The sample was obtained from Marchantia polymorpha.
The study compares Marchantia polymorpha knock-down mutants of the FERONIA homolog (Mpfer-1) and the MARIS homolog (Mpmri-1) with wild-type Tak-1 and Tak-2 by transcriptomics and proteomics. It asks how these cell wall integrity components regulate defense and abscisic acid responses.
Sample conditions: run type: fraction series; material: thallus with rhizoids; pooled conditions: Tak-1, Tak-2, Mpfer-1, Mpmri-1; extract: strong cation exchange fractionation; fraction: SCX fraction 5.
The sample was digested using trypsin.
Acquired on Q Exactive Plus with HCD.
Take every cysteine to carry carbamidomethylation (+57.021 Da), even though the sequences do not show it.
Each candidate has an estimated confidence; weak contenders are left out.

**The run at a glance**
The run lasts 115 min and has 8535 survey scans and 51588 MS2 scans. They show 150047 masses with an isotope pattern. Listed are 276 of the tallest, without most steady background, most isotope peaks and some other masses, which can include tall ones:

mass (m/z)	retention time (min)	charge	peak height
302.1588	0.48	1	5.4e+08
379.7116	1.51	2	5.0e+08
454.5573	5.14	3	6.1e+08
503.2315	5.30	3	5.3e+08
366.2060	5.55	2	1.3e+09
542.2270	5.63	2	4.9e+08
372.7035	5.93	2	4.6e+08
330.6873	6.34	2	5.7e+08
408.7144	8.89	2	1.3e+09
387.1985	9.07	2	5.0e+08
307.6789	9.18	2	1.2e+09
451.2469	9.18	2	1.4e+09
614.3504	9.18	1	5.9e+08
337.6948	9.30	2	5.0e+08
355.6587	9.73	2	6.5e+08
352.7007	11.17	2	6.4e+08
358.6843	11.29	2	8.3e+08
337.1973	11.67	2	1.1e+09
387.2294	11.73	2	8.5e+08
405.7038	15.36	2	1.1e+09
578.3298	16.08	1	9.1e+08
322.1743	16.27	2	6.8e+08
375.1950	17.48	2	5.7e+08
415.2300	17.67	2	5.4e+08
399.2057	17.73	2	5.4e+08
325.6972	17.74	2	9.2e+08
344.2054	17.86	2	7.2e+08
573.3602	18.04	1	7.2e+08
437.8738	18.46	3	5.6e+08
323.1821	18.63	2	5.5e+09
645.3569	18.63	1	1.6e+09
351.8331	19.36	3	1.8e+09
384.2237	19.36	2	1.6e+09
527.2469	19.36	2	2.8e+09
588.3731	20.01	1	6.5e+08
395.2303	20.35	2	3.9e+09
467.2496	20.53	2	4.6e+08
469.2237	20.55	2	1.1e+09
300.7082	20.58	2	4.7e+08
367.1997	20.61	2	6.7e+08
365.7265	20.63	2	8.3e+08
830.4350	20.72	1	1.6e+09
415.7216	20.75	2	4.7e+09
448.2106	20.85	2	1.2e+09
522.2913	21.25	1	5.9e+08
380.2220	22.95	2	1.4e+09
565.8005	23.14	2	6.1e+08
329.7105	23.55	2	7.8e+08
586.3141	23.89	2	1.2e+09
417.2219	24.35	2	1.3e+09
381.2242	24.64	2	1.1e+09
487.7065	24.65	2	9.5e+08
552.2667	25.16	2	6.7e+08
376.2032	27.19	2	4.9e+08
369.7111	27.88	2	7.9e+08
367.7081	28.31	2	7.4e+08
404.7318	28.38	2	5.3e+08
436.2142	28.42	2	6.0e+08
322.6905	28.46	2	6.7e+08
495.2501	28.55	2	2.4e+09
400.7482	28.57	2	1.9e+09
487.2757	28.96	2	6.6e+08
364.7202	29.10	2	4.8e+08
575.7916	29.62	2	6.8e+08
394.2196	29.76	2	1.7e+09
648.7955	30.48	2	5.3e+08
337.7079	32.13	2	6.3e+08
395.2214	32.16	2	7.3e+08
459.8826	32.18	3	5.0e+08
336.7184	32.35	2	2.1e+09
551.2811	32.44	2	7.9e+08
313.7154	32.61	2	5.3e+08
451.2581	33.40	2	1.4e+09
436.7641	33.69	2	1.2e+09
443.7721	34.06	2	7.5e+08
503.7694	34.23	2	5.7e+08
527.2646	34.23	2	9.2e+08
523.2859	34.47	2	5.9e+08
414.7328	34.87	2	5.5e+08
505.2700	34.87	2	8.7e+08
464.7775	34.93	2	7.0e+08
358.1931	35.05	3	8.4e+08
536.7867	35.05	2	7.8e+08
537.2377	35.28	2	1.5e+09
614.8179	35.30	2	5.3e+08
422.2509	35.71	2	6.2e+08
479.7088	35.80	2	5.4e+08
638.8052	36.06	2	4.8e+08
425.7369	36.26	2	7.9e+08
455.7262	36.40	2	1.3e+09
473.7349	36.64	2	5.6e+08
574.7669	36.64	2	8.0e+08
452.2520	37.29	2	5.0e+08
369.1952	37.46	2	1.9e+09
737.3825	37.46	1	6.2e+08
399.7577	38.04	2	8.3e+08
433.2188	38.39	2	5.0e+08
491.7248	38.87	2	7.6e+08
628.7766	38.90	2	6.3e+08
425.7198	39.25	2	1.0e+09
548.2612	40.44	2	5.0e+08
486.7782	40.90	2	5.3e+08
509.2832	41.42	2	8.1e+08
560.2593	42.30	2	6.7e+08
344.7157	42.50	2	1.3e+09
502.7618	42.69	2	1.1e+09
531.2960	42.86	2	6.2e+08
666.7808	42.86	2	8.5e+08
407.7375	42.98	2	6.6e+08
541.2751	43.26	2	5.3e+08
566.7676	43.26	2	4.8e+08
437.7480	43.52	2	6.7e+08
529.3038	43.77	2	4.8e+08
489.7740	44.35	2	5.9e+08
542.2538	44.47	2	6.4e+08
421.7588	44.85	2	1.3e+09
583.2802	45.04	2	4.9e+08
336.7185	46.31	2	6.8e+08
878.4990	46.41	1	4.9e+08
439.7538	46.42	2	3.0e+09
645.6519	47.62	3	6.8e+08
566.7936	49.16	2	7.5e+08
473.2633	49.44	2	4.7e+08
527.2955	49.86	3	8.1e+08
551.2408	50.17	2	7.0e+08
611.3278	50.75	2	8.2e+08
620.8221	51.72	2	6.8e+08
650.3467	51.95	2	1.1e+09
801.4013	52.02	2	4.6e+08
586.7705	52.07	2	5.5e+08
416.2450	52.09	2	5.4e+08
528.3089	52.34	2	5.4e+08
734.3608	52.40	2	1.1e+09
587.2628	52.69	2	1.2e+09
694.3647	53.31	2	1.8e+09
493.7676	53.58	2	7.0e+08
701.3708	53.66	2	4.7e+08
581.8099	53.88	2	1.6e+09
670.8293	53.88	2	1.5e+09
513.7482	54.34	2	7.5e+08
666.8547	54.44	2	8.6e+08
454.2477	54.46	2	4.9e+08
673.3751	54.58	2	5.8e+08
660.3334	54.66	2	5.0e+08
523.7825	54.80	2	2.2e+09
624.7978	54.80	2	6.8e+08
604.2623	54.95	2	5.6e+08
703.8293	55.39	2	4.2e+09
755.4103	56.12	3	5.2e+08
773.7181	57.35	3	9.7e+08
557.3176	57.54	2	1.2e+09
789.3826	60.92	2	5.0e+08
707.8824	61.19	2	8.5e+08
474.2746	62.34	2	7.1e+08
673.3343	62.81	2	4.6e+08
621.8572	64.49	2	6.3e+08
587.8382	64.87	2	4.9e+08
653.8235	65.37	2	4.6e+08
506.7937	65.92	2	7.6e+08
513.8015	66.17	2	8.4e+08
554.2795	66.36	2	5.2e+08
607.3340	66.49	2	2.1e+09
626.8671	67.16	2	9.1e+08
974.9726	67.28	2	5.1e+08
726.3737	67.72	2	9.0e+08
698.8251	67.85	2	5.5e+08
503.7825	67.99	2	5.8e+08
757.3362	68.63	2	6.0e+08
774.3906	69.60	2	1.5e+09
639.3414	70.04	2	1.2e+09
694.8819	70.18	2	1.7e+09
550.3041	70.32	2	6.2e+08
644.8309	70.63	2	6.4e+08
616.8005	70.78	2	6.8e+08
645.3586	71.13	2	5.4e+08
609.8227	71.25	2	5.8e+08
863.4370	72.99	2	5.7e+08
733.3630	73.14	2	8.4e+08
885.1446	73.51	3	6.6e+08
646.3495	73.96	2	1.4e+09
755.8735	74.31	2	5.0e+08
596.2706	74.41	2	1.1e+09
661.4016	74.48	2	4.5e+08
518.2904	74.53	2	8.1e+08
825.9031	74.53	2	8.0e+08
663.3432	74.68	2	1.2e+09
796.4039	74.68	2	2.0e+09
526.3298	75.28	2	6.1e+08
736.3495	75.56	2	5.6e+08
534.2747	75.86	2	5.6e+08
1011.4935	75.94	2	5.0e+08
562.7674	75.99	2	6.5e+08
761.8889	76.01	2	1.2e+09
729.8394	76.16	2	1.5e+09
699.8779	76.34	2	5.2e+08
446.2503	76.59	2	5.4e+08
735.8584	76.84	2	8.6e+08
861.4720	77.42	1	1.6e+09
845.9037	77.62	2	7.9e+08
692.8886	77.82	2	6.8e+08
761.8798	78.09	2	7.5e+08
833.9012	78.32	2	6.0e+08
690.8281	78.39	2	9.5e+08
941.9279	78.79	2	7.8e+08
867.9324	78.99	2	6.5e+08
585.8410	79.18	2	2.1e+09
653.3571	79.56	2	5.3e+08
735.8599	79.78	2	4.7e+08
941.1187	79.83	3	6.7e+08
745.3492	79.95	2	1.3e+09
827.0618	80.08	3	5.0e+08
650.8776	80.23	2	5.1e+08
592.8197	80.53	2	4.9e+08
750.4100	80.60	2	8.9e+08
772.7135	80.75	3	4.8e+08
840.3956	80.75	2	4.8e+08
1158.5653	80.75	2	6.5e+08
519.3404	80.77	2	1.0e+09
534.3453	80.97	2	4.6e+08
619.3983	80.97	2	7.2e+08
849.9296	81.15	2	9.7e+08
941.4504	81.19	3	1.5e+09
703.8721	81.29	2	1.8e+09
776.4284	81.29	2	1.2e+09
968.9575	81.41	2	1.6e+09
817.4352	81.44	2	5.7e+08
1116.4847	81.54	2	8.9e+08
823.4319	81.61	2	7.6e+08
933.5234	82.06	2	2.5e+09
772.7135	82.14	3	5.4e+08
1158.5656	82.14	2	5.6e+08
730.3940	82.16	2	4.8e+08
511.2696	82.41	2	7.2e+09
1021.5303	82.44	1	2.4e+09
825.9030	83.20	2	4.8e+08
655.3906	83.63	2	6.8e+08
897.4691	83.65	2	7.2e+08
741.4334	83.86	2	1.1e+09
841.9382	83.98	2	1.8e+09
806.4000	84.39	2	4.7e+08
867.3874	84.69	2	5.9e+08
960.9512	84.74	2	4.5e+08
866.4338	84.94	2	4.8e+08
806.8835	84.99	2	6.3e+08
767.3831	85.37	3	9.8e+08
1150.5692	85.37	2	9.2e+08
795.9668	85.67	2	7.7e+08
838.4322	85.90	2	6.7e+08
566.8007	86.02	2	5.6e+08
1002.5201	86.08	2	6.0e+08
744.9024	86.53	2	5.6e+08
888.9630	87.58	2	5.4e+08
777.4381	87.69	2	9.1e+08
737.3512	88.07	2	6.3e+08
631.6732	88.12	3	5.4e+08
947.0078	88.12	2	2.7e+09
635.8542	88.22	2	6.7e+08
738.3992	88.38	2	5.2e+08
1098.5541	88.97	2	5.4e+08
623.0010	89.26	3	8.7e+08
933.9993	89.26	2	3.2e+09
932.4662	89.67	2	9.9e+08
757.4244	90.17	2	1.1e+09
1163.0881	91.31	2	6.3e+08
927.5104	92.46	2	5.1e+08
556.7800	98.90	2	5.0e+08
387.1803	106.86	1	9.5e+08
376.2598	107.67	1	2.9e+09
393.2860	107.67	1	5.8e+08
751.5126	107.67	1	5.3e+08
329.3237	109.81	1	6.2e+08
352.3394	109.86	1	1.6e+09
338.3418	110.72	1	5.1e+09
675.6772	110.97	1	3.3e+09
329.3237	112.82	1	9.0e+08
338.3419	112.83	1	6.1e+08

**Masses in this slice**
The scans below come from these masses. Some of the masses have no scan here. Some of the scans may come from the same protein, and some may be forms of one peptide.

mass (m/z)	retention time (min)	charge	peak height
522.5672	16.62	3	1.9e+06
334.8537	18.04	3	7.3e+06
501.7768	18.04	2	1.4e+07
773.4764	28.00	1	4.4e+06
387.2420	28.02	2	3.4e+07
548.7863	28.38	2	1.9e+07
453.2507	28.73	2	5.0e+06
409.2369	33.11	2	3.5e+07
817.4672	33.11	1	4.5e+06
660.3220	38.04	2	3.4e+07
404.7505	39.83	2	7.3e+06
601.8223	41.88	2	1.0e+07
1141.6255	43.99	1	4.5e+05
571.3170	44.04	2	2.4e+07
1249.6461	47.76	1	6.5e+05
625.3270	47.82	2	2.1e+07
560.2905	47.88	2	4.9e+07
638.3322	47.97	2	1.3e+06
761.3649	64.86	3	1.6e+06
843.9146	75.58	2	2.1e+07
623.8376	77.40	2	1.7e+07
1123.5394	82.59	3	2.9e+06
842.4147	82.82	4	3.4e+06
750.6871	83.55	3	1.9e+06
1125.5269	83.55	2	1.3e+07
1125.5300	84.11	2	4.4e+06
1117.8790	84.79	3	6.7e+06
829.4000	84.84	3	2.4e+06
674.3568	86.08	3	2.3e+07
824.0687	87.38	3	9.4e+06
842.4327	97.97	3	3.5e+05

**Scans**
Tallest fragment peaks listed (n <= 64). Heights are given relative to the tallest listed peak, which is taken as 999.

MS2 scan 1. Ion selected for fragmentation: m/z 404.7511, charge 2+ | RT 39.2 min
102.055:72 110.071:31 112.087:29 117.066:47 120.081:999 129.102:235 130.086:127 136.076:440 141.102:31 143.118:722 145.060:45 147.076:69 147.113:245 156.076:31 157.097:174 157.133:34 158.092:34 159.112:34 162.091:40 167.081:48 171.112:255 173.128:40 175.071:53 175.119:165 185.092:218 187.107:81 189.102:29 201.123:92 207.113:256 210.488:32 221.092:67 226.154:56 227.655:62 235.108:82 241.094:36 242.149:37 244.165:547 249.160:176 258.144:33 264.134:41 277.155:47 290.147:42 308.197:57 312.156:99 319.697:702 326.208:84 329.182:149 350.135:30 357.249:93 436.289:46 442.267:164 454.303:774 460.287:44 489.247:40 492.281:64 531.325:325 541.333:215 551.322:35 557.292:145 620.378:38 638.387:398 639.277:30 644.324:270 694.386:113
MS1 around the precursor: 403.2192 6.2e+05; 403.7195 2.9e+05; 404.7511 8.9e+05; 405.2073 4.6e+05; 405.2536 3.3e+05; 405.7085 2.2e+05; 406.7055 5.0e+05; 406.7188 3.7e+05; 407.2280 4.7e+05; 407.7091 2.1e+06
Peptide: AVPSPPLK
Probability correct: 85%
Lower-ranked matches: something unlisted - 15%
Source protein: Uncharacterized protein (AXG93_1712s1150, A0A176VYW6)
Interpreted peaks: 129.10: y1-H2O, 130.09: y1-NH3, 143.12: a2, 147.11: y1, 171.11: b2, 227.66: y4²⁺, 308.20: int. PPL, 319.70: y6²⁺, 357.25: y3, 436.29: y4-H2O, 454.30: y4, 492.28: int. PSPPL, 541.33: y5, 620.38: y6-H2O, 638.39: y6

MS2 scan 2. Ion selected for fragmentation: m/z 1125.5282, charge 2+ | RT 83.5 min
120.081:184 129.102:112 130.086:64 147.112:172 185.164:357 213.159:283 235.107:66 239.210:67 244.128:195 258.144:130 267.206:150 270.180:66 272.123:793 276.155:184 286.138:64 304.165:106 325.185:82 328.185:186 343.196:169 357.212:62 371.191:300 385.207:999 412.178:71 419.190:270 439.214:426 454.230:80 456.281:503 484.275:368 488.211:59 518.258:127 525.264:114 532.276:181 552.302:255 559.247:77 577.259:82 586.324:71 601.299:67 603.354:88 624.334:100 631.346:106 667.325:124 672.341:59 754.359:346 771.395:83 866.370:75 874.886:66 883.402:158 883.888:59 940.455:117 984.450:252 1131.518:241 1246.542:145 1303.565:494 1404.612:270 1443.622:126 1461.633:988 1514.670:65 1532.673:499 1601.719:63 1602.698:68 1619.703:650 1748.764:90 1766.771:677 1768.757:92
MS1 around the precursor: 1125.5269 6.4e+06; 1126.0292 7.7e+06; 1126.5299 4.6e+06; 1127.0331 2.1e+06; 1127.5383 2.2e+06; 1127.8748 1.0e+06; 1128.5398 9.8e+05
Peptide: IVDGVFSAGTGDFTESDIYEK
Probability correct: 99%
Source protein: Uncharacterized protein (AXG93_1712s1150, A0A176VYW6)
Interpreted peaks: 120.08: immonium F, 129.10: y1-H2O, 130.09: y1-NH3, 147.11: y1, 185.16: a2, 213.16: b2, 235.11: int. FS, 258.14: y2-H2O, 272.12: int. VDG, 276.16: y2, 304.17: int. GVF, 328.19: b3, 357.21: a4, 371.19: int. VDGV, 385.21: b4, 419.19: int. DGVF, 439.21: y3, 456.28: a5, 484.28: b5, 552.30: y4, 631.35: b6, 667.33: y5, 754.36: y6, 771.40: b8-H2O, 866.37: y7-NH3, 874.89: y16-H2O²⁺, 883.40: y7, 883.89: y16²⁺, 984.45: y8, 1131.52: y9, 1246.54: y10, 1303.57: y11, 1404.61: y12, 1443.62: y13-H2O, 1461.63: y13, 1514.67: y14-H2O, 1532.67: y14, 1619.70: y15, 1748.76: y16-H2O, 1766.77: y16

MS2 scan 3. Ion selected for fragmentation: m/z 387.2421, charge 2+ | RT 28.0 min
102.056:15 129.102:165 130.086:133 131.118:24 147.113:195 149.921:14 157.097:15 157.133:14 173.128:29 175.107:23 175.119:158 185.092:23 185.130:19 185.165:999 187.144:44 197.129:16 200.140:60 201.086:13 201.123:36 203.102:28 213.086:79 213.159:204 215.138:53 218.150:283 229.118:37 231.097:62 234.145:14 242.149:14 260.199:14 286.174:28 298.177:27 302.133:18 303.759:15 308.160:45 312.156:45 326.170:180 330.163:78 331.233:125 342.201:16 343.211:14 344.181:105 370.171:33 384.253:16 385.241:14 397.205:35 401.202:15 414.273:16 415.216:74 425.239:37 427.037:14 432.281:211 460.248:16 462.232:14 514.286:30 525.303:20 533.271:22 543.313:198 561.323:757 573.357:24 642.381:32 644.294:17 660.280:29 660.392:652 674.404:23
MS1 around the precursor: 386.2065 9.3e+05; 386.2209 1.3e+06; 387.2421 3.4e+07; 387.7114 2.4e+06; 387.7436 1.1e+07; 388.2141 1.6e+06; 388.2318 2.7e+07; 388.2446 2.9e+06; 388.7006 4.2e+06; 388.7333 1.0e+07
Peptide: IVETLAK
Probability correct: 99%
Source protein: Uncharacterized protein (AXG93_1712s1150, A0A176VYW6)
Interpreted peaks: 102.06: immonium E, 129.10: y1-H2O, 130.09: y1-NH3, 147.11: y1, 157.13: int. LA-CO, 185.13: int. LA, 185.17: a2, 187.14: int. TL-CO, 197.13: int. TL-H2O, 200.14: y2-H2O, 201.12: y2-NH3, 203.10: int. ET-CO, 213.09: int. ET-H2O, 213.16: b2, 215.14: int. TL, 218.15: y2, 229.12: int. VE, 231.10: int. ET, 286.17: int. TLA, 312.16: int. VET-H2O, 326.17: int. ETL-H2O, 330.16: int. VET, 331.23: y3, 342.20: b3, 344.18: int. ETL, 414.27: y4-H2O, 415.22: int. ETLA, 425.24: b4-H2O, 432.28: y4, 543.31: y5-H2O, 561.32: y5, 642.38: y6-H2O, 660.39: y6

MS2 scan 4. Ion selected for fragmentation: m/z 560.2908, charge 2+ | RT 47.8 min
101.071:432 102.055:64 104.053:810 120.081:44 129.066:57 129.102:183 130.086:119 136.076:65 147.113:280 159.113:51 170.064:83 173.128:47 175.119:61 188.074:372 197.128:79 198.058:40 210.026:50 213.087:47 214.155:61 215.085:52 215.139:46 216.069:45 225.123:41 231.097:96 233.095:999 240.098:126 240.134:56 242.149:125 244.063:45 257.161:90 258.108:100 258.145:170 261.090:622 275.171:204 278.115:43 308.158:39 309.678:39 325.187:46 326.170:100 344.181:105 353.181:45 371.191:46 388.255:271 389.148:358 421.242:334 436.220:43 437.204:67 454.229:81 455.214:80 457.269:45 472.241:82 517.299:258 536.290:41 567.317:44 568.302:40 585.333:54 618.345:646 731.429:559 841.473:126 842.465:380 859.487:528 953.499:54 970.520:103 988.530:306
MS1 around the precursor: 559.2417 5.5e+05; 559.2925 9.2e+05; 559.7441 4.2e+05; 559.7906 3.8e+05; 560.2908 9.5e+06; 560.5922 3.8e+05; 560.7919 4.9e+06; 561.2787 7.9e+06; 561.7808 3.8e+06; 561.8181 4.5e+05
Peptide: MEQLTELQK
Probability correct: 99%
Source protein: Uncharacterized protein (AXG93_1712s1150, A0A176VYW6)
Interpreted peaks: 101.07: immonium Q, 102.06: immonium E, 104.05: immonium M, 129.10: y1-H2O, 130.09: y1-NH3, 147.11: y1, 197.13: int. LT-H2O, 213.09: int. TE-H2O, 214.16: int. QL-CO, 215.14: int. LT, 231.10: int. TE, 233.10: a2, 240.10: int. EQ-H2O, 242.15: int. QL, 257.16: y2-H2O, 258.11: int. EQ, 258.15: y2-NH3, 261.09: b2, 275.17: y2, 309.68: y5²⁺, 326.17: int. LTE-H2O, 344.18: int. LTE, 353.18: int. EQL-H2O, 371.19: int. EQL, 388.26: y3, 389.15: b3, 421.24: y7-H2O²⁺, 472.24: int. EQLT, 517.30: y4, 618.35: y5, 731.43: y6, 841.47: y7-H2O, 842.47: y7-NH3, 859.49: y7, 970.52: y8-H2O, 988.53: y8

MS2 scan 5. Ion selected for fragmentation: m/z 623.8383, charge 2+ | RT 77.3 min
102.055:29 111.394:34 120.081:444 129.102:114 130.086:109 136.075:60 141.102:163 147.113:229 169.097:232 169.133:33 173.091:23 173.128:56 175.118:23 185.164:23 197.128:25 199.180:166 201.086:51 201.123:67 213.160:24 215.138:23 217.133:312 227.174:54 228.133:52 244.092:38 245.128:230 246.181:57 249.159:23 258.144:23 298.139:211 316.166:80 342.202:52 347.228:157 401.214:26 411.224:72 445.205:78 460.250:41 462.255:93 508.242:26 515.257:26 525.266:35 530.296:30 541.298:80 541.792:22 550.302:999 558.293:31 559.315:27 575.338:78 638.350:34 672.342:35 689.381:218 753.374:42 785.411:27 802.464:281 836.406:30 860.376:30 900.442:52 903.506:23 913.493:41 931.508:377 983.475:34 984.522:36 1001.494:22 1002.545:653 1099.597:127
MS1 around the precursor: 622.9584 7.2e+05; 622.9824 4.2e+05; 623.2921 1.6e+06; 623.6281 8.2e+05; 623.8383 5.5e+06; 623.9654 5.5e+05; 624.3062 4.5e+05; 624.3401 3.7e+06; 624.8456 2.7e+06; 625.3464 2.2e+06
Peptide: FPAELNLDTVK
Probability correct: 99%
Source protein: Uncharacterized protein (AXG93_1712s1150, A0A176VYW6)
Interpreted peaks: 102.06: immonium E, 120.08: immonium F, 129.10: y1-H2O, 130.09: y1-NH3, 141.10: int. PA-CO, 147.11: y1, 169.10: int. PA, 173.09: int. AE-CO, 173.13: int. TV-CO, 201.09: int. AE, 201.12: int. TV, 217.13: a2, 228.13: int. LN, 245.13: b2, 246.18: y2, 298.14: int. PAE, 316.17: b3, 347.23: y3, 411.22: int. PAEL, 445.21: b4, 462.26: y4, 525.27: int. PAELN, 530.30: a5, 541.30: y10-H2O²⁺, 541.79: y10-NH3²⁺, 550.30: y10²⁺, 558.29: b5, 575.34: y5, 638.35: int. PAELNL, 689.38: y6, 785.41: b7, 802.46: y7, 900.44: b8, 913.49: y8-H2O, 931.51: y8, 983.48: b9-H2O, 1001.49: b9, 1002.55: y9, 1099.60: y10

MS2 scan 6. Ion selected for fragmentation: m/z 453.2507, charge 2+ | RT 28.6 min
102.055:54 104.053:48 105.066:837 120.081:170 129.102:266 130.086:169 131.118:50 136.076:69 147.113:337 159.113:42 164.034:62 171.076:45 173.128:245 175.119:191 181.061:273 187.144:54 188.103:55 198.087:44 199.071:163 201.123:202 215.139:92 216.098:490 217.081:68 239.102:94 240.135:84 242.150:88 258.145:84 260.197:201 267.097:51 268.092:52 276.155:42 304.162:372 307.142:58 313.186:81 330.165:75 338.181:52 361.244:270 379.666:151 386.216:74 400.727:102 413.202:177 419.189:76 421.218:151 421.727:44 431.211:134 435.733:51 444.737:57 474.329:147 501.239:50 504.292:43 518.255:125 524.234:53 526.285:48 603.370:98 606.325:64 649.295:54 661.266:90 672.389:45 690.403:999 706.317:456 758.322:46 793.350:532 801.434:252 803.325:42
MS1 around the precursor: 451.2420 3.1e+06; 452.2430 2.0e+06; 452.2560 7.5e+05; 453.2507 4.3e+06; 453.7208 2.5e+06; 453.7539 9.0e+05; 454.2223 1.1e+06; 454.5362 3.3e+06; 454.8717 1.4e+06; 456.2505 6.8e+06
Peptide: SQSEITLK
Probability correct: 99%
Source protein: Uncharacterized protein (AXG93_1712s1150, A0A176VYW6)
Interpreted peaks: 102.06: immonium E, 129.10: y1-H2O, 130.09: y1-NH3, 147.11: y1, 188.10: a2, 198.09: b2-H2O, 199.07: b2-NH3, 216.10: b2, 260.20: y2, 330.17: int. SEI, 361.24: y3, 400.73: y7-H2O²⁺, 431.21: int. SEIT, 444.74: precursor-NH3²⁺, 474.33: y4, 603.37: y5, 672.39: y6-H2O, 690.40: y6, 801.43: y7-NH3

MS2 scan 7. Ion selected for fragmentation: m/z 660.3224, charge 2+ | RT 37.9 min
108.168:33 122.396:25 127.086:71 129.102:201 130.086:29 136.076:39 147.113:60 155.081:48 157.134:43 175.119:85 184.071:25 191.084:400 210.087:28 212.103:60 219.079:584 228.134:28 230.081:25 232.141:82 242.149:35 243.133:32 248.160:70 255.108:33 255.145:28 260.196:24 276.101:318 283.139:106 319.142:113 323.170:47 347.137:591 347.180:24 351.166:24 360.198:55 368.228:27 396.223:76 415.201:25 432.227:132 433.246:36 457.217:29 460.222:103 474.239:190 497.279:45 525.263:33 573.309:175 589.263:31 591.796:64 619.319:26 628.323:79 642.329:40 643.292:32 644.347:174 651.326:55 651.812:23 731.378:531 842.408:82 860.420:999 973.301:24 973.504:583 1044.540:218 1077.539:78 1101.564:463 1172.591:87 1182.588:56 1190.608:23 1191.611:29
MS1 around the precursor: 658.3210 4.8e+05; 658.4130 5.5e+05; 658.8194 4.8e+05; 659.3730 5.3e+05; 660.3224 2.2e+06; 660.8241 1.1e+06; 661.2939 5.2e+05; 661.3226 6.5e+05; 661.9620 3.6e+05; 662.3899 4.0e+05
Peptide: M(+15.99)AGAIESAVNQGR
Probability correct: 99%
Source protein: Uncharacterized protein (AXG93_1712s1150, A0A176VYW6)
Interpreted peaks: 155.08: b2-CH4SO, 175.12: y1, 191.08: a2, 212.10: b3-CH4SO, 219.08: b2, 232.14: y2, 242.15: int. GAI, 243.13: int. IE, 276.10: b3, 283.14: b4-CH4SO, 319.14: a4, 347.14: b4, 360.20: y3, 396.22: b5-CH4SO, 432.23: a5, 457.22: y4-NH3, 460.22: b5, 474.24: y4, 525.26: b6-CH4SO, 573.31: y5, 589.26: b6, 628.32: precursor-CH4SO²⁺, 644.35: y6, 651.81: precursor-NH3²⁺, 731.38: y7, 842.41: y8-H2O, 860.42: y8, 973.50: y9, 1044.54: y10, 1101.56: y11, 1172.59: y12

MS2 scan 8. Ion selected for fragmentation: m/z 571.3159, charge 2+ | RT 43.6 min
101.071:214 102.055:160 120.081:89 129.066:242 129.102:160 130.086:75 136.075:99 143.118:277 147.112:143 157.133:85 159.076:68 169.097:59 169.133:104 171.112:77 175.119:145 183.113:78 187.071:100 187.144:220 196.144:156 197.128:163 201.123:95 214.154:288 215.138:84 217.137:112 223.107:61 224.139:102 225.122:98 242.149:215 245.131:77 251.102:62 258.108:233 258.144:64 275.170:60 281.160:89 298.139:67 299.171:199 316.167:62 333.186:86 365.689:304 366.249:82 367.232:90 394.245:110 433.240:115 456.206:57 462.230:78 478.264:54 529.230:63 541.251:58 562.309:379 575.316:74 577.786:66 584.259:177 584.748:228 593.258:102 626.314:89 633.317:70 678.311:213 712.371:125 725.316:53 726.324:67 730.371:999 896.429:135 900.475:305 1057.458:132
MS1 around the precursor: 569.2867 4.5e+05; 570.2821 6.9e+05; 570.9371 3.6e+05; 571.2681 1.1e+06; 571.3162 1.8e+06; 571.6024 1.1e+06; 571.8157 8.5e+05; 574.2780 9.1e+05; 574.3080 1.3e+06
Peptide: QLGLPAESAQK
Probability correct: 99%
Source protein: Uncharacterized protein (AXG93_1712s1150, A0A176VYW6)
Interpreted peaks: 101.07: a1, 102.06: immonium E, 129.10: y1-H2O, 130.09: y1-NH3, 143.12: int. LG-CO, 147.11: y1, 159.08: int. SA, 169.10: int. PA, 171.11: int. LG, 214.15: a2, 224.14: b2-H2O, 225.12: b2-NH3, 242.15: b2, 258.14: y2-NH3, 275.17: y2, 281.16: b3-H2O, 298.14: int. PAE, 299.17: b3, 365.69: y7²⁺, 394.25: b4-H2O, 433.24: y4, 456.21: int. PAESA, 562.31: precursor-H2O²⁺, 633.32: y6, 730.37: y7, 900.48: y9
Further peaks fit a co-eluting peptide: AGEVGIQDDDHLEASR [z=3] - 129.07: b2, 175.12: y1, 258.11: b3, 333.19: y3, 462.23: y4, 575.32: y5, 712.37: y6, 1057.46: y9

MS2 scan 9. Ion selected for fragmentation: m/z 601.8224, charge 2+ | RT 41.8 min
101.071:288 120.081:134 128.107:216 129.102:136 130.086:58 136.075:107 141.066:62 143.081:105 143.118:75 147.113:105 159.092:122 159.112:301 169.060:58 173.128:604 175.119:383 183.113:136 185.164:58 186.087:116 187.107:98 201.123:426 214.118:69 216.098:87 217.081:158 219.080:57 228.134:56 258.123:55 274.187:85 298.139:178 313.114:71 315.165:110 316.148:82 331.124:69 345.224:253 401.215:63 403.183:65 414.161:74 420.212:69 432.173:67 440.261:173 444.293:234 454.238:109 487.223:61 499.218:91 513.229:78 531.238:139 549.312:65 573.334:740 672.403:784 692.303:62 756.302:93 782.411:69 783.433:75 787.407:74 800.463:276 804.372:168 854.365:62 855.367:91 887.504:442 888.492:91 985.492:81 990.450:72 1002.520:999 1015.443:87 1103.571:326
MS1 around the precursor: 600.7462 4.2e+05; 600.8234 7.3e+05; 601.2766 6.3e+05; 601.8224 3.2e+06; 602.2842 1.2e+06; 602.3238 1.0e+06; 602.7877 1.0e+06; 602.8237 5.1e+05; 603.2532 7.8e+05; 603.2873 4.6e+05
Peptide: VTDSQVEVAVR
Probability correct: 99%
Source protein: Uncharacterized protein (AXG93_1712s1150, A0A176VYW6)
Interpreted peaks: 101.07: immonium Q, 173.13: a2, 175.12: y1, 183.11: b2-H2O, 201.12: b2, 216.10: int. SQ, 217.08: int. TD, 228.13: int. QV, 274.19: y2, 298.14: b3-H2O, 313.11: int. DSQ-H2O, 315.17: int. SQV, 316.15: b3, 331.12: int. DSQ, 345.22: y3, 403.18: b4, 432.17: int. TDSQ, 444.29: y4, 513.23: b5-H2O, 531.24: b5, 573.33: y5, 672.40: y6, 783.43: y7-NH3, 800.46: y7, 985.49: y9-NH3, 1002.52: y9, 1103.57: y10

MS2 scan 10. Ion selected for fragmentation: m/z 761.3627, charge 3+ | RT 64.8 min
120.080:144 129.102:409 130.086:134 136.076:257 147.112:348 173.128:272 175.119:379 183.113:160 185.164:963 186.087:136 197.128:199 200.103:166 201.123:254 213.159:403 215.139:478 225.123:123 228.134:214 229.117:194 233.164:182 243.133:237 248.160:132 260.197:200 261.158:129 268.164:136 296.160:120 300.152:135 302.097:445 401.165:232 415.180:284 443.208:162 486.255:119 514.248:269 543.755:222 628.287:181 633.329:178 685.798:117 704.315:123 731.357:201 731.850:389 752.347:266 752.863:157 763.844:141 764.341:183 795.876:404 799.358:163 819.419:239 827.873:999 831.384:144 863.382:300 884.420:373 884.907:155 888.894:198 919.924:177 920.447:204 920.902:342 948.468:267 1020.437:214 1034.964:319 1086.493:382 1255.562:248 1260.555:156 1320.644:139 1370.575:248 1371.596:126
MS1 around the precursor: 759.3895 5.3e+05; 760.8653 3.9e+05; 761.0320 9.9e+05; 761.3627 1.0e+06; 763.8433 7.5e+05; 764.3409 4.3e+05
Peptide: IVDDAIGAGVDGYDADM(+15.99)KNAVR picked at isotope +1
Probability correct: 90%
Source protein: Uncharacterized protein (AXG93_1712s1150, A0A176VYW6)
Interpreted peaks: 136.08: immonium Y, 175.12: y1, 185.16: a2, 186.09: int. GAG, 213.16: b2, 228.13: int. AGV, 300.15: int. DAI, 302.10: int. DDA, 401.17: int. VDDA, 415.18: int. DDAI, 443.21: b4, 486.26: a5, 514.25: b5, 628.29: y11²⁺, 685.80: y12²⁺, 763.84: y14²⁺, 764.34: y14²⁺ isotope, 795.88: y16-CH4SO²⁺, 799.36: y15²⁺, 827.87: y16²⁺, 884.42: y17²⁺, 919.92: y18²⁺, 920.45: y8, 1034.96: y20²⁺, 1255.56: y11, 1370.58: y12

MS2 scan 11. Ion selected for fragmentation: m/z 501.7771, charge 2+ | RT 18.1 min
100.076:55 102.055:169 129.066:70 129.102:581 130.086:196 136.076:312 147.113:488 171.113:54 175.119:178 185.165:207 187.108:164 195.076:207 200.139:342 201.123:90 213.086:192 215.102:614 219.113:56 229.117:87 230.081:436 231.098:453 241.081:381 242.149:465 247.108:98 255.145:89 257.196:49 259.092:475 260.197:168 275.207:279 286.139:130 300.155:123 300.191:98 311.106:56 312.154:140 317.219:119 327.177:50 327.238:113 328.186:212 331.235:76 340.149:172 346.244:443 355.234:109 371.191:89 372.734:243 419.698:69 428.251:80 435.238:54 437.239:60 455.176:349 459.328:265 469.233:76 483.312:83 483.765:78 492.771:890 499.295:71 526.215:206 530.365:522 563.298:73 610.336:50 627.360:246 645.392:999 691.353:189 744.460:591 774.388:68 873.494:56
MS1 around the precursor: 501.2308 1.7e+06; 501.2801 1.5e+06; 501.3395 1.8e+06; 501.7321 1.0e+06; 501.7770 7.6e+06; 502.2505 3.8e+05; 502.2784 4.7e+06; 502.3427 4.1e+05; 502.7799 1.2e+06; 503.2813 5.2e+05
Peptide: EEVDAIAKK
Probability correct: 99%
Source protein: Uncharacterized protein (AXG93_1712s1150, A0A176VYW6)
Interpreted peaks: 102.06: a1, 129.10: y1-H2O, 130.09: y1-NH3, 147.11: y1, 187.11: int. VD-CO, 200.14: int. AK, 201.12: int. EV-CO, 215.10: int. VD, 229.12: int. EV, 231.10: a2, 241.08: b2-H2O, 257.20: y2-H2O, 259.09: b2, 275.21: y2, 286.14: int. VDA, 300.16: int. DAI, 340.15: b3-H2O, 346.24: y3, 371.19: int. DAIA, 372.73: y7²⁺, 428.25: y8-H2O²⁺, 455.18: b4-H2O, 459.33: y4, 492.77: precursor-H2O²⁺, 526.22: b5-H2O, 530.37: y5, 645.39: y6, 744.46: y7, 873.49: y8

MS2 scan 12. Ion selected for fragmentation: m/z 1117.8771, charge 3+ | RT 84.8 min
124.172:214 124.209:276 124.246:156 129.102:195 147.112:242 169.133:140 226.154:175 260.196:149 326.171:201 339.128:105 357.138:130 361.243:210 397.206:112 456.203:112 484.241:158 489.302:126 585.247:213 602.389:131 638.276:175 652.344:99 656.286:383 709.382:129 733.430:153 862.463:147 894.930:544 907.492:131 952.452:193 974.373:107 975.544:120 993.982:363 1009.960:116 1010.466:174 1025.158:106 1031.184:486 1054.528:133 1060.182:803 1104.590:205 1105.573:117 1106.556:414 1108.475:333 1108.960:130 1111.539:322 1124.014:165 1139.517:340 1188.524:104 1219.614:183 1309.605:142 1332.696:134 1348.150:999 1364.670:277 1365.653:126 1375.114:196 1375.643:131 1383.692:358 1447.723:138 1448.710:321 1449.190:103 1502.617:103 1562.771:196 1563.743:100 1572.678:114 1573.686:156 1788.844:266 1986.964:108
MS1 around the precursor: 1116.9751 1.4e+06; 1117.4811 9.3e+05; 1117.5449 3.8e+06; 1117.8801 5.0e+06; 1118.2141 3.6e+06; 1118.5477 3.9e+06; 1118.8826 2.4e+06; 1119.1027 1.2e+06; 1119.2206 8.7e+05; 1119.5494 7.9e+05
Peptide: GDSPVEAPKEEPKPTPEDDLDELEMLQTLK picked at isotope +1
Probability correct: 99%
Source protein: Uncharacterized protein (AXG93_1712s1150, A0A176VYW6)
Interpreted peaks: 129.10: y1-H2O, 147.11: y1, 226.15: int. PK, 260.20: y2, 326.17: int. PVE, 339.13: b4-H2O, 357.14: b4, 361.24: y3, 397.21: int. PVEA, 456.20: b5, 484.24: int. PKEE, 489.30: y4, 585.25: b6, 602.39: y5, 638.28: b7-H2O, 656.29: b7, 709.38: int. PKEEPK, 733.43: y6, 862.46: y7, 894.93: b17²⁺, 952.45: b18²⁺, 975.54: y8, 993.98: y17²⁺, 1009.96: b19²⁺, 1010.47: b10, 1031.18: y27³⁺, 1104.59: y9, 1106.56: y19²⁺, 1111.54: precursor-H2O³⁺, 1124.01: b21²⁺, 1139.52: b11, 1188.52: b22²⁺, 1219.61: y10, 1309.61: b24²⁺, 1332.70: y11, 1348.15: y23²⁺, 1364.67: b13, 1375.11: b25²⁺, 1383.69: y24²⁺, 1447.72: y12, 1562.77: b15, 1788.84: b17, 1986.96: y17

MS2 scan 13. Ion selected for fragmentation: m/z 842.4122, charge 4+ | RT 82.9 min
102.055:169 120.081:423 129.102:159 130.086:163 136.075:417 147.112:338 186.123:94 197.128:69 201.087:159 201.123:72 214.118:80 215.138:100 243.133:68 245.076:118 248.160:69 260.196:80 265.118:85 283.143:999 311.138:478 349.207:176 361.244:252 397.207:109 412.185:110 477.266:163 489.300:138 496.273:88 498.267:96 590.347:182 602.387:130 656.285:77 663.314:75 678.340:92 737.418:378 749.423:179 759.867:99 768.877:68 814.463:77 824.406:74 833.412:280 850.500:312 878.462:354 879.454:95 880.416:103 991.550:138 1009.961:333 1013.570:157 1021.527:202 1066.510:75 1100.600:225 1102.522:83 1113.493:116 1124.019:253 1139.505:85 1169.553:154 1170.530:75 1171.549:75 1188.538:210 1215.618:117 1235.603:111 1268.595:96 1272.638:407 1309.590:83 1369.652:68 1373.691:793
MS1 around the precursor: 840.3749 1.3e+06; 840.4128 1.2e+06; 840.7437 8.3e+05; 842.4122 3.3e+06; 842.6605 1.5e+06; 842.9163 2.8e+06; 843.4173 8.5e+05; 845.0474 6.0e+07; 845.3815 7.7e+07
Peptide: GDSPVEAPKEEPKPTPEDDLDELEM(+15.99)LQTLK
Probability correct: 90%
Source protein: Uncharacterized protein (AXG93_1712s1150, A0A176VYW6)
Interpreted peaks: 102.06: immonium E, 129.10: y1-H2O, 130.09: y1-NH3, 147.11: y1, 260.20: y2, 361.24: y3, 397.21: int. PVEA, 489.30: y4, 496.27: y8²⁺, 602.39: y5, 656.29: b7, 749.42: y6, 814.46: y7-CH4SO, 878.46: y7, 991.55: y8, 1009.96: b19²⁺, 1066.51: b20²⁺, 1124.02: b21²⁺, 1139.51: b11, 1188.54: b22²⁺, 1235.60: y10, 1309.59: b24²⁺

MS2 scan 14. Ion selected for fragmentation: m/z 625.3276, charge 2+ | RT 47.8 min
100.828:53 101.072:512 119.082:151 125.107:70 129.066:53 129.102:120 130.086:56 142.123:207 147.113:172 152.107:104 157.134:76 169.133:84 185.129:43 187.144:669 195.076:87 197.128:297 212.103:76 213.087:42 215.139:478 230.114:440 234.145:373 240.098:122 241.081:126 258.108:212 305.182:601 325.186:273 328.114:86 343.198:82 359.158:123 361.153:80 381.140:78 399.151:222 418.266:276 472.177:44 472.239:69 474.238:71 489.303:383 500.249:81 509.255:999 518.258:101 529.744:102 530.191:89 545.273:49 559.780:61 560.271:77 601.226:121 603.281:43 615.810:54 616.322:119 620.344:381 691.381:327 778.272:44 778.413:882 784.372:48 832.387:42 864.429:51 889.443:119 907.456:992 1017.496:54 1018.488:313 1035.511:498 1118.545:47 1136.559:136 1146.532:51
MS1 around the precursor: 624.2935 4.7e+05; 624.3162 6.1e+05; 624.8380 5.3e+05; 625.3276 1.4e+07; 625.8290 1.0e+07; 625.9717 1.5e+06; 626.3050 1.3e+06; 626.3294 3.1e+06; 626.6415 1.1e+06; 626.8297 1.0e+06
Peptide: LTQESAMAIASK
Probability correct: 99%
Source protein: Uncharacterized protein (AXG93_1712s1150, A0A176VYW6)
Interpreted peaks: 101.07: immonium Q, 129.10: y1-H2O, 130.09: y1-NH3, 147.11: y1, 157.13: int. AI-CO, 185.13: int. AI, 187.14: a2, 197.13: b2-H2O, 212.10: int. TQ-H2O, 215.14: b2, 230.11: int. TQ, 234.15: y2, 240.10: int. QE-H2O, 258.11: int. QE, 305.18: y3, 325.19: b3-H2O, 343.20: b3, 359.16: int. TQE, 361.15: int. SAMA, 418.27: y4, 472.24: b4, 489.30: y5, 509.26: y10-H2O²⁺, 518.26: y10²⁺, 559.78: y11-H2O²⁺, 560.27: y11-NH3²⁺, 616.32: precursor-H2O²⁺, 620.34: y6, 691.38: y7, 778.41: y8, 832.39: b8, 889.44: y9-H2O, 907.46: y9, 1017.50: y10-H2O, 1018.49: y10-NH3, 1035.51: y10, 1118.55: y11-H2O, 1136.56: y11

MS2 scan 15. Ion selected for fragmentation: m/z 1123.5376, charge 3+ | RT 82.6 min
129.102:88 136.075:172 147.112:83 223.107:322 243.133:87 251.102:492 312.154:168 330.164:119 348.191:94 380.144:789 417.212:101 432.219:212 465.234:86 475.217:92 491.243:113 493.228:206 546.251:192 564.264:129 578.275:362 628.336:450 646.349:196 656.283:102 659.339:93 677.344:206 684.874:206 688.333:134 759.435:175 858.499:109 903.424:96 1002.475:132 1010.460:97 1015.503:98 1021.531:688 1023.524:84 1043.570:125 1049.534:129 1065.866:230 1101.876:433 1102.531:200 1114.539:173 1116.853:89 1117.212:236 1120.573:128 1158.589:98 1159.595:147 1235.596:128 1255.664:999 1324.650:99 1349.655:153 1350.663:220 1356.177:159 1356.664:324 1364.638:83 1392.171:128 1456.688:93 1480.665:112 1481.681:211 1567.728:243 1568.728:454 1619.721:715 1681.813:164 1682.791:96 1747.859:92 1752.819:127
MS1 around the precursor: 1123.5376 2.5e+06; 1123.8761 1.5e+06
Peptide: GDSPVEAPKEEPKPTPEDDLDELEM(+15.99)LQ(+0.98)TLK picked at isotope +1
Probability correct: 35%
Lower-ranked matches: GDSPVEAPKEEPKPTPEDDLDELEM(+15.99)LQTLK picked at isotope +2 - 25%; something unlisted - 40%
Source protein: Uncharacterized protein (AXG93_1712s1150, A0A176VYW6), if the peptide is right
Interpreted peaks, assuming the first: 129.10: y1-H2O, 147.11: y1, 432.22: b9-H2O²⁺, 656.28: b7, 903.42: y15²⁺, 1002.48: y17²⁺, 1010.46: b10, 1117.21: precursor-H2O³⁺, 1235.60: y21-NH3²⁺, 1324.65: y23-CH4SO²⁺, 1349.66: y11, 1350.66: y11 isotope, 1356.66: y23²⁺, 1364.64: b13, 1392.17: y24²⁺, 1456.69: y25²⁺

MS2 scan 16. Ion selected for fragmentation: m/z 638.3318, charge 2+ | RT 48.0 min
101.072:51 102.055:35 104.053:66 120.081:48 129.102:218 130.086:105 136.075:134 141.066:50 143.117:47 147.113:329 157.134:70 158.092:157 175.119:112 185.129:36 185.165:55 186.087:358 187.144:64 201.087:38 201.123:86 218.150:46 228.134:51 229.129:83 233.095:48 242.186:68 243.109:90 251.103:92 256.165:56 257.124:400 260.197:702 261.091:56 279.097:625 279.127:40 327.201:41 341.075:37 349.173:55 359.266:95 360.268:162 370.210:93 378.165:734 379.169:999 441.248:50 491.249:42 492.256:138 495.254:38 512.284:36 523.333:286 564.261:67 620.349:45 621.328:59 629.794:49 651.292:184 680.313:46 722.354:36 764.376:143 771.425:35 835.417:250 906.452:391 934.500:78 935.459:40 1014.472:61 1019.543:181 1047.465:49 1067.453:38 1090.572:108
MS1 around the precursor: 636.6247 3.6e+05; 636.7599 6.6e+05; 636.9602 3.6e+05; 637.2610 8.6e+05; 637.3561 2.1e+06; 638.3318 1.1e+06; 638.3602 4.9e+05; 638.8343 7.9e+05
Peptide: NAALAALSSQSDK
Probability correct: 99%
Source protein: Uncharacterized protein (AXG93_1712s1150, A0A176VYW6)
Interpreted peaks: 101.07: immonium Q, 129.10: y1-H2O, 130.09: y1-NH3, 147.11: y1, 158.09: a2, 186.09: b2, 229.13: a3, 256.17: int. AAL, 257.12: b3, 327.20: int. AALA, 349.17: y3, 370.21: b4, 441.25: b5, 495.25: b6-NH3, 512.28: b6, 564.26: y5, 651.29: y6, 764.38: y7, 835.42: y8, 906.45: y9, 1019.54: y10, 1090.57: y11

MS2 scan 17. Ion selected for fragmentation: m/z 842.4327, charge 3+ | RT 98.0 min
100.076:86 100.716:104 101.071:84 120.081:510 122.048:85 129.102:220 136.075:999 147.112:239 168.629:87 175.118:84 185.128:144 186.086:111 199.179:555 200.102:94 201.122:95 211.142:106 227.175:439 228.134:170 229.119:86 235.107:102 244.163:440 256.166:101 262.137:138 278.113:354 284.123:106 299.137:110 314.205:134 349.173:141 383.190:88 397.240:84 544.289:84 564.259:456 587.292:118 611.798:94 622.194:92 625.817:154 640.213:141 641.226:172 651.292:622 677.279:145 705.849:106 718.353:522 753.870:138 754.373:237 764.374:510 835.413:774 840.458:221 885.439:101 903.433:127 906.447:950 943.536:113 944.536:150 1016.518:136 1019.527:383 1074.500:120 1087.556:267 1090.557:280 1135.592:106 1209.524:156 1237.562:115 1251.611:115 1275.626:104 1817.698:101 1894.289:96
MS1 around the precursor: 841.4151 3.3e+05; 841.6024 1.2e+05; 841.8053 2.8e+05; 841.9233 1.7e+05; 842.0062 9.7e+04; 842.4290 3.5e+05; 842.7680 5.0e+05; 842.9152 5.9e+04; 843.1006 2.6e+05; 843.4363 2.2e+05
Against scan 16, the neutral mass is about 1249.63 Da heavier. Recurring here: scan 16's y3, y5, y6, y7, y8, y9, y10 and y11.
Peptide: IISTLDEMLAYNAALAALSSQSDK
Probability correct: 99%
Source protein: Uncharacterized protein (AXG93_1712s1150, A0A176VYW6)
Interpreted peaks: 101.07: immonium Q, 129.10: y1-H2O, 136.08: immonium Y, 147.11: y1, 185.13: int. LA, 186.09: int. NA, 199.18: a2, 201.12: int. IS, 227.18: b2, 229.12: int. LD, 235.11: int. AY, 262.14: y2, 278.11: int. YN, 314.21: b3, 349.17: y3, 397.24: b4-H2O, 564.26: y5, 651.29: y6, 764.37: y7, 835.41: y8, 885.44: b8-H2O, 903.43: b8, 906.45: y9, 1016.52: b9, 1019.53: y10, 1087.56: b10, 1090.56: y11, 1275.63: y13

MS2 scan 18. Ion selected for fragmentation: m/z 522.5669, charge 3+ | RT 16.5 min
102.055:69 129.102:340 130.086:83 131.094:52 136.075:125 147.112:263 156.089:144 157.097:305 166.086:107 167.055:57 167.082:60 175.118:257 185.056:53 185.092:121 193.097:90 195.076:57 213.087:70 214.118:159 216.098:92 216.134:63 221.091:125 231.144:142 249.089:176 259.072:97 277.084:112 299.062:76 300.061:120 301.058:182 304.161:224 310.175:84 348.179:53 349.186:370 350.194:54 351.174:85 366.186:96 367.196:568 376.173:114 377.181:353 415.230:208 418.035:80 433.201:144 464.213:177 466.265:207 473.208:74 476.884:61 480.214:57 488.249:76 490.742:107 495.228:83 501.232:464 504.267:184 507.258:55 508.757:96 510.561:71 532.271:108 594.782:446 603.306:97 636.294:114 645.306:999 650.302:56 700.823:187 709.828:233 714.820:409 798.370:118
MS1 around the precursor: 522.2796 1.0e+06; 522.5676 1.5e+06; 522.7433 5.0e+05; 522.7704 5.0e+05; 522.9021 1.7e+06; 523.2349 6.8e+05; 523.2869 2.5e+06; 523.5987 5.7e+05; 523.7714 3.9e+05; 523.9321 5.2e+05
Peptide: M(+15.99)ETGDREQAVEER
Probability correct: 99%
Source protein: Uncharacterized protein (AXG93_1712s1150, A0A176VYW6)
Interpreted peaks: 102.06: immonium E, 175.12: y1, 213.09: b2-CH4SO, 249.09: a2, 259.07: b2-H2O, 277.08: b2, 304.16: y2, 366.19: y6²⁺, 433.20: y3, 501.23: precursor-CH4SO³⁺, 508.76: y8²⁺, 532.27: y4, 594.78: y10²⁺, 603.31: y5, 636.29: y11-H2O²⁺, 645.31: y11²⁺, 700.82: y12-H2O²⁺, 709.83: y12²⁺

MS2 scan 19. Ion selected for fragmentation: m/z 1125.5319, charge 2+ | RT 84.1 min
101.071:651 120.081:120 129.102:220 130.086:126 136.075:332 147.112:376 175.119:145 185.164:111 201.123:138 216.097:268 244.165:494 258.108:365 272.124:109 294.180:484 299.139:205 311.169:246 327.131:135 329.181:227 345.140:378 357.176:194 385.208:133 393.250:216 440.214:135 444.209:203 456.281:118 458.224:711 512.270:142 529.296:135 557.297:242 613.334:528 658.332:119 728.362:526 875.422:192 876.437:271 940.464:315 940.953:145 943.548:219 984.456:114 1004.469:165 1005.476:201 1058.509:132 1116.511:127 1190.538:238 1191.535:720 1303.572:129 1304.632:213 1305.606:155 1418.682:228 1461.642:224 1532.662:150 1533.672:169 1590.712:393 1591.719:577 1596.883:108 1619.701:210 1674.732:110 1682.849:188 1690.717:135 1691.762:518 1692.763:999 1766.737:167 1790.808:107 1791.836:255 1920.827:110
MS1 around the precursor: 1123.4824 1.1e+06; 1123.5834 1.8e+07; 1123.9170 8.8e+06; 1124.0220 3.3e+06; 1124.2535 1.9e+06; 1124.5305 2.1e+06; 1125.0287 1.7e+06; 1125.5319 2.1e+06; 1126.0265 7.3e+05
The same precursor as scan 2. The peaks in common include scan 2's b4, y1, y8, y11, y13, y14 and y15.
Peptide: IVDGVFSAGTGDFTESDIYEK
Probability correct: 90%
Source protein: Uncharacterized protein (AXG93_1712s1150, A0A176VYW6)
Interpreted peaks: 120.08: immonium F, 129.10: y1-H2O, 130.09: y1-NH3, 136.08: immonium Y, 147.11: y1, 185.16: a2, 385.21: b4, 613.33: b6-H2O, 984.46: y8, 1116.51: precursor-H2O²⁺, 1303.57: y11, 1461.64: y13, 1532.66: y14, 1533.67: y14 isotope, 1619.70: y15

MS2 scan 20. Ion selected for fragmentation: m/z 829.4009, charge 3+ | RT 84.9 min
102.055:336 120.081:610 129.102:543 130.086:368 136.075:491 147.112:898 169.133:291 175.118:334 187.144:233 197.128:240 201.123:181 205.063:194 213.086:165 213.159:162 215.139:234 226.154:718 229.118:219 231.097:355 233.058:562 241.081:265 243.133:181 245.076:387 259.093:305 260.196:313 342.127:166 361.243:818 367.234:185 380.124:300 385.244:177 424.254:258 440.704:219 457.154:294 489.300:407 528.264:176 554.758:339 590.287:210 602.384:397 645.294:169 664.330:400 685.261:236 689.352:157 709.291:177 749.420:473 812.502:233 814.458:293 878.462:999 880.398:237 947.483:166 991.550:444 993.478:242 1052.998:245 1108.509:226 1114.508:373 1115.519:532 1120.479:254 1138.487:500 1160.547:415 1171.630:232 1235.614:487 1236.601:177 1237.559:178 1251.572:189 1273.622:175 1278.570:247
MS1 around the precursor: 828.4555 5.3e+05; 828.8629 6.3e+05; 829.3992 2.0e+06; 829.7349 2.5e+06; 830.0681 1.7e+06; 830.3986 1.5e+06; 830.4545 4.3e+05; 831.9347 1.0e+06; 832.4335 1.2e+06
Compared with scan 13, the neutral mass is about 880.44 Da lighter. The peaks in common include that scan's y2, y3, y4, y5, y6, y7, y8 and y10.
Peptide: EEPKPTPEDDLDELEM(+15.99)LQTLK
Probability correct: 99%
Source protein: Uncharacterized protein (AXG93_1712s1150, A0A176VYW6)
Interpreted peaks: 102.06: a1, 129.10: y1-H2O, 130.09: y1-NH3, 147.11: y1, 187.14: int. TL-CO, 197.13: int. TL-H2O, 201.12: int. DL-CO, 215.14: int. TL, 226.15: int. PK, 229.12: int. DL, 231.10: a2, 241.08: b2-H2O, 243.13: int. EL, 245.08: int. ED, 259.09: b2, 260.20: y2, 342.13: int. PED, 361.24: y3, 424.25: int. PKPT, 457.15: int. PEDD, 489.30: y4, 602.38: y5, 664.33: b6-H2O, 685.26: int. PEDDLD, 749.42: y6, 814.46: y7-CH4SO, 878.46: y7, 991.55: y8, 1120.48: b10-H2O, 1138.49: b10, 1235.61: y10, 1251.57: b11

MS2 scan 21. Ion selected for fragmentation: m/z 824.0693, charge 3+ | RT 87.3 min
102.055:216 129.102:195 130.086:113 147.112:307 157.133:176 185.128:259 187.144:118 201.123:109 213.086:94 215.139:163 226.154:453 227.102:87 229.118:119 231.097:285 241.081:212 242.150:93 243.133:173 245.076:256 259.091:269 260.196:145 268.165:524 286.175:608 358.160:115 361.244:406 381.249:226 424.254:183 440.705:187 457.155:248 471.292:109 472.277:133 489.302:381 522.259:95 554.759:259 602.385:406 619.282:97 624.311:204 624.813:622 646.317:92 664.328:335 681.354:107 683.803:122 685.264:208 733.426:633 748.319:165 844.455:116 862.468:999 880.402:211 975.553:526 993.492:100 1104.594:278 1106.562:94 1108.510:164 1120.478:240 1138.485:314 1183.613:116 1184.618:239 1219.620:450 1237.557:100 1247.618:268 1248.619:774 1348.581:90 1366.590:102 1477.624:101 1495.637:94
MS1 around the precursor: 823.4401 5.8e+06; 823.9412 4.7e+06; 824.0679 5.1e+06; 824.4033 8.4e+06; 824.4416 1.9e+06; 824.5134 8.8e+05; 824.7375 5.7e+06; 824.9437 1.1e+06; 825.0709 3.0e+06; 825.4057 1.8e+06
Relative to scan 20, this peptide measures about 15.99 Da lighter. Shared peaks include scan 20's b2, b10, y1, y2, y3, y4 and y5. Shifted by that mass: that scan's y6 to 733.43, y7 to 862.47, y8 to 975.55, y10 to 1219.62.
Peptide: EEPKPTPEDDLDELEMLQTLK
Probability correct: 99%
Source protein: Uncharacterized protein (AXG93_1712s1150, A0A176VYW6)
Interpreted peaks: 102.06: a1, 129.10: y1-H2O, 130.09: y1-NH3, 147.11: y1, 187.14: int. TL-CO, 201.12: int. DL-CO, 215.14: int. TL, 226.15: int. PK, 227.10: int. EP, 229.12: int. DL, 231.10: a2, 241.08: b2-H2O, 242.15: int. LQ, 243.13: int. EL, 245.08: int. ED, 259.09: b2, 260.20: y2, 358.16: int. LDE, 361.24: y3, 424.25: int. PKPT, 457.16: int. PEDD, 471.29: y4-H2O, 472.28: y4-NH3, 489.30: y4, 602.39: y5, 664.33: b6-H2O, 683.80: b12²⁺, 685.26: int. PEDDLD, 733.43: y6, 748.32: b13²⁺, 844.46: y7-H2O, 862.47: y7, 975.55: y8, 1104.59: y9, 1106.56: y19²⁺, 1120.48: b10-H2O, 1138.49: b10, 1219.62: y10, 1348.58: b12-H2O, 1366.59: b12, 1477.62: b13-H2O, 1495.64: b13

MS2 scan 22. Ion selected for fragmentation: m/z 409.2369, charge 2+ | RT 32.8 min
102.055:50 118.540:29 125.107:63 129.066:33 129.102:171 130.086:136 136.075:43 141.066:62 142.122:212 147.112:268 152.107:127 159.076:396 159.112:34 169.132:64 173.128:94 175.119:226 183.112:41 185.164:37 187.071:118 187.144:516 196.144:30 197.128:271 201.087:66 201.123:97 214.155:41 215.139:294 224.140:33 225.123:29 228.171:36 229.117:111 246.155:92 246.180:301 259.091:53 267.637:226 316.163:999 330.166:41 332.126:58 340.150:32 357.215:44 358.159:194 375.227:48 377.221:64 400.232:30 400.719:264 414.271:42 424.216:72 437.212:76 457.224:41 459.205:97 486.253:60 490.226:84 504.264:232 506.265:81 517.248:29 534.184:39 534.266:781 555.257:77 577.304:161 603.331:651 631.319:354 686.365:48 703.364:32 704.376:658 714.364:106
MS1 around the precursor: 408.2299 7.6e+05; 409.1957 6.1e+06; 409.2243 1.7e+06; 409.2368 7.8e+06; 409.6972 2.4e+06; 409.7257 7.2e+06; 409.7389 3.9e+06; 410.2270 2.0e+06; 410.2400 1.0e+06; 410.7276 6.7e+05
Peptide: LTVEEVK
Probability correct: 98%
Source protein: Uncharacterized protein (AXG93_1712s1150, A0A176VYW6)
Interpreted peaks: 102.06: immonium E, 129.10: y1-H2O, 130.09: y1-NH3, 147.11: y1, 187.14: a2, 197.13: b2-H2O, 215.14: b2, 228.17: y2-H2O, 246.18: y2, 330.17: int. TVE, 340.15: int. VEE-H2O, 357.22: y3-H2O, 358.16: int. VEE, 375.23: y3, 400.23: precursor-H2O²⁺, 400.72: precursor-NH3²⁺, 459.21: int. TVEE, 486.25: y4-H2O, 504.26: y4, 603.33: y5, 686.37: y6-H2O, 704.38: y6

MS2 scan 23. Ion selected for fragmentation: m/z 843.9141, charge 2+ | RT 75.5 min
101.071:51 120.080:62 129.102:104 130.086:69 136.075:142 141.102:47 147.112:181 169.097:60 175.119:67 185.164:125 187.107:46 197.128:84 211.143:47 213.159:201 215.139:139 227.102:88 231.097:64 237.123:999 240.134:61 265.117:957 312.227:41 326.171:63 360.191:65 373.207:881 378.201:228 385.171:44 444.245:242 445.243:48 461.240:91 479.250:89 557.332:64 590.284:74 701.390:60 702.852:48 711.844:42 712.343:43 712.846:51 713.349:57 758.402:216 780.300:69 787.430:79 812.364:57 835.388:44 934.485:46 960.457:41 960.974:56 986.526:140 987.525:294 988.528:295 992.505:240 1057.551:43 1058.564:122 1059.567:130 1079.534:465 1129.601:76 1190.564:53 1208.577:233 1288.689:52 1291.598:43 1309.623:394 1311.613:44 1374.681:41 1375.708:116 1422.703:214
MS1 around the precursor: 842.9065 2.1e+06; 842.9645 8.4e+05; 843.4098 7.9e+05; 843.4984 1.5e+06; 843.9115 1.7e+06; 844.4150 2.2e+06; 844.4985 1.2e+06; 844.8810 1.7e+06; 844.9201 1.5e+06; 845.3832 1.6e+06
Peptide: TYLTESFSGGSLAPEK
Probability correct: 99%
Source protein: Uncharacterized protein (AXG93_1712s1150, A0A176VYW6)
Interpreted peaks: 120.08: immonium F, 129.10: y1-H2O, 130.09: y1-NH3, 136.08: immonium Y, 141.10: int. AP-CO, 147.11: y1, 169.10: int. AP, 197.13: int. LT-H2O, 215.14: int. LT, 227.10: int. PE, 231.10: int. TE, 237.12: a2, 265.12: b2, 360.19: b3-H2O, 373.21: y3, 378.20: b3, 444.25: y4, 461.24: b4-H2O, 479.25: b4, 557.33: y5, 590.28: b5-H2O, 702.85: y14-H2O²⁺, 758.40: y8, 992.51: y10, 1079.53: y11, 1190.56: y12-H2O, 1208.58: y12, 1309.62: y13, 1422.70: y14

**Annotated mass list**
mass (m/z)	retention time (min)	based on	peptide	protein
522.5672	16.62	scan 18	M(+15.99)ETGDREQAVEER	Uncharacterized protein (A0A176VYW6)
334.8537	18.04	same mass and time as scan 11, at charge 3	EEVDAIAKK	Uncharacterized protein (A0A176VYW6)
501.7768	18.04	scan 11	EEVDAIAKK	Uncharacterized protein (A0A176VYW6)
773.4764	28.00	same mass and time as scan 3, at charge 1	IVETLAK	Uncharacterized protein (A0A176VYW6)
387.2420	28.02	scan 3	IVETLAK	Uncharacterized protein (A0A176VYW6)
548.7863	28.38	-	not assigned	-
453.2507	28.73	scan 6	SQSEITLK	Uncharacterized protein (A0A176VYW6)
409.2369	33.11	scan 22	LTVEEVK	Uncharacterized protein (A0A176VYW6)
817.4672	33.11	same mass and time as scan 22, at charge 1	LTVEEVK	Uncharacterized protein (A0A176VYW6)
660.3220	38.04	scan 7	M(+15.99)AGAIESAVNQGR	Uncharacterized protein (A0A176VYW6)
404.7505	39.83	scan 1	AVPSPPLK	Uncharacterized protein (A0A176VYW6)
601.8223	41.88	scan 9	VTDSQVEVAVR	Uncharacterized protein (A0A176VYW6)
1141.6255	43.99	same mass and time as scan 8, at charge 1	QLGLPAESAQK	Uncharacterized protein (A0A176VYW6)
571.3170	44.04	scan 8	QLGLPAESAQK	Uncharacterized protein (A0A176VYW6)
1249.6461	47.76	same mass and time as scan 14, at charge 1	LTQESAMAIASK	Uncharacterized protein (A0A176VYW6)
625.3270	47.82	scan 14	LTQESAMAIASK	Uncharacterized protein (A0A176VYW6)
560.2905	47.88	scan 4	MEQLTELQK	Uncharacterized protein (A0A176VYW6)
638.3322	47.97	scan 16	NAALAALSSQSDK	Uncharacterized protein (A0A176VYW6)
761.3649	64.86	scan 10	IVDDAIGAGVDGYDADM(+15.99)KNAVR picked at isotope +1	Uncharacterized protein (A0A176VYW6)
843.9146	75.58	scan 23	TYLTESFSGGSLAPEK	Uncharacterized protein (A0A176VYW6)
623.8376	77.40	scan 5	FPAELNLDTVK	Uncharacterized protein (A0A176VYW6)
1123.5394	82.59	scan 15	GDSPVEAPKEEPKPTPEDDLDELEM(+15.99)LQ(+0.98)TLK picked at isotope +1 (only a guess)	Uncharacterized protein (A0A176VYW6), if the peptide is right
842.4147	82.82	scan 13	GDSPVEAPKEEPKPTPEDDLDELEM(+15.99)LQTLK	Uncharacterized protein (A0A176VYW6)
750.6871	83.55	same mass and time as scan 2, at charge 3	IVDGVFSAGTGDFTESDIYEK	Uncharacterized protein (A0A176VYW6)
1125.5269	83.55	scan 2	IVDGVFSAGTGDFTESDIYEK	Uncharacterized protein (A0A176VYW6)
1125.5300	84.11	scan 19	IVDGVFSAGTGDFTESDIYEK	Uncharacterized protein (A0A176VYW6)
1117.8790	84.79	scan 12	GDSPVEAPKEEPKPTPEDDLDELEMLQTLK picked at isotope +1	Uncharacterized protein (A0A176VYW6)
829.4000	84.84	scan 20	EEPKPTPEDDLDELEM(+15.99)LQTLK	Uncharacterized protein (A0A176VYW6)
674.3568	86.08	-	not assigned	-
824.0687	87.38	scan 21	EEPKPTPEDDLDELEMLQTLK	Uncharacterized protein (A0A176VYW6)
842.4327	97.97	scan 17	IISTLDEMLAYNAALAALSSQSDK	Uncharacterized protein (A0A176VYW6)

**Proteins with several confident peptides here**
- Scans 1, 2, 3, 4, 5, 6, 7, 8, 9, 10, 11, 12, 13, 14, 16, 17, 18, 19, 20, 21, 22 and 23: 19 peptides of Uncharacterized protein (AXG93_1712s1150, A0A176VYW6). These scans cover residues 176-184, 255-267, 297-307, 382-405, 437-452, 577-598, 606-617, 663-692, 708-715, 804-823, 833-852, 877-908, 912-918 and 953-960 of its 1023 residues. Scan 15 may belong here too.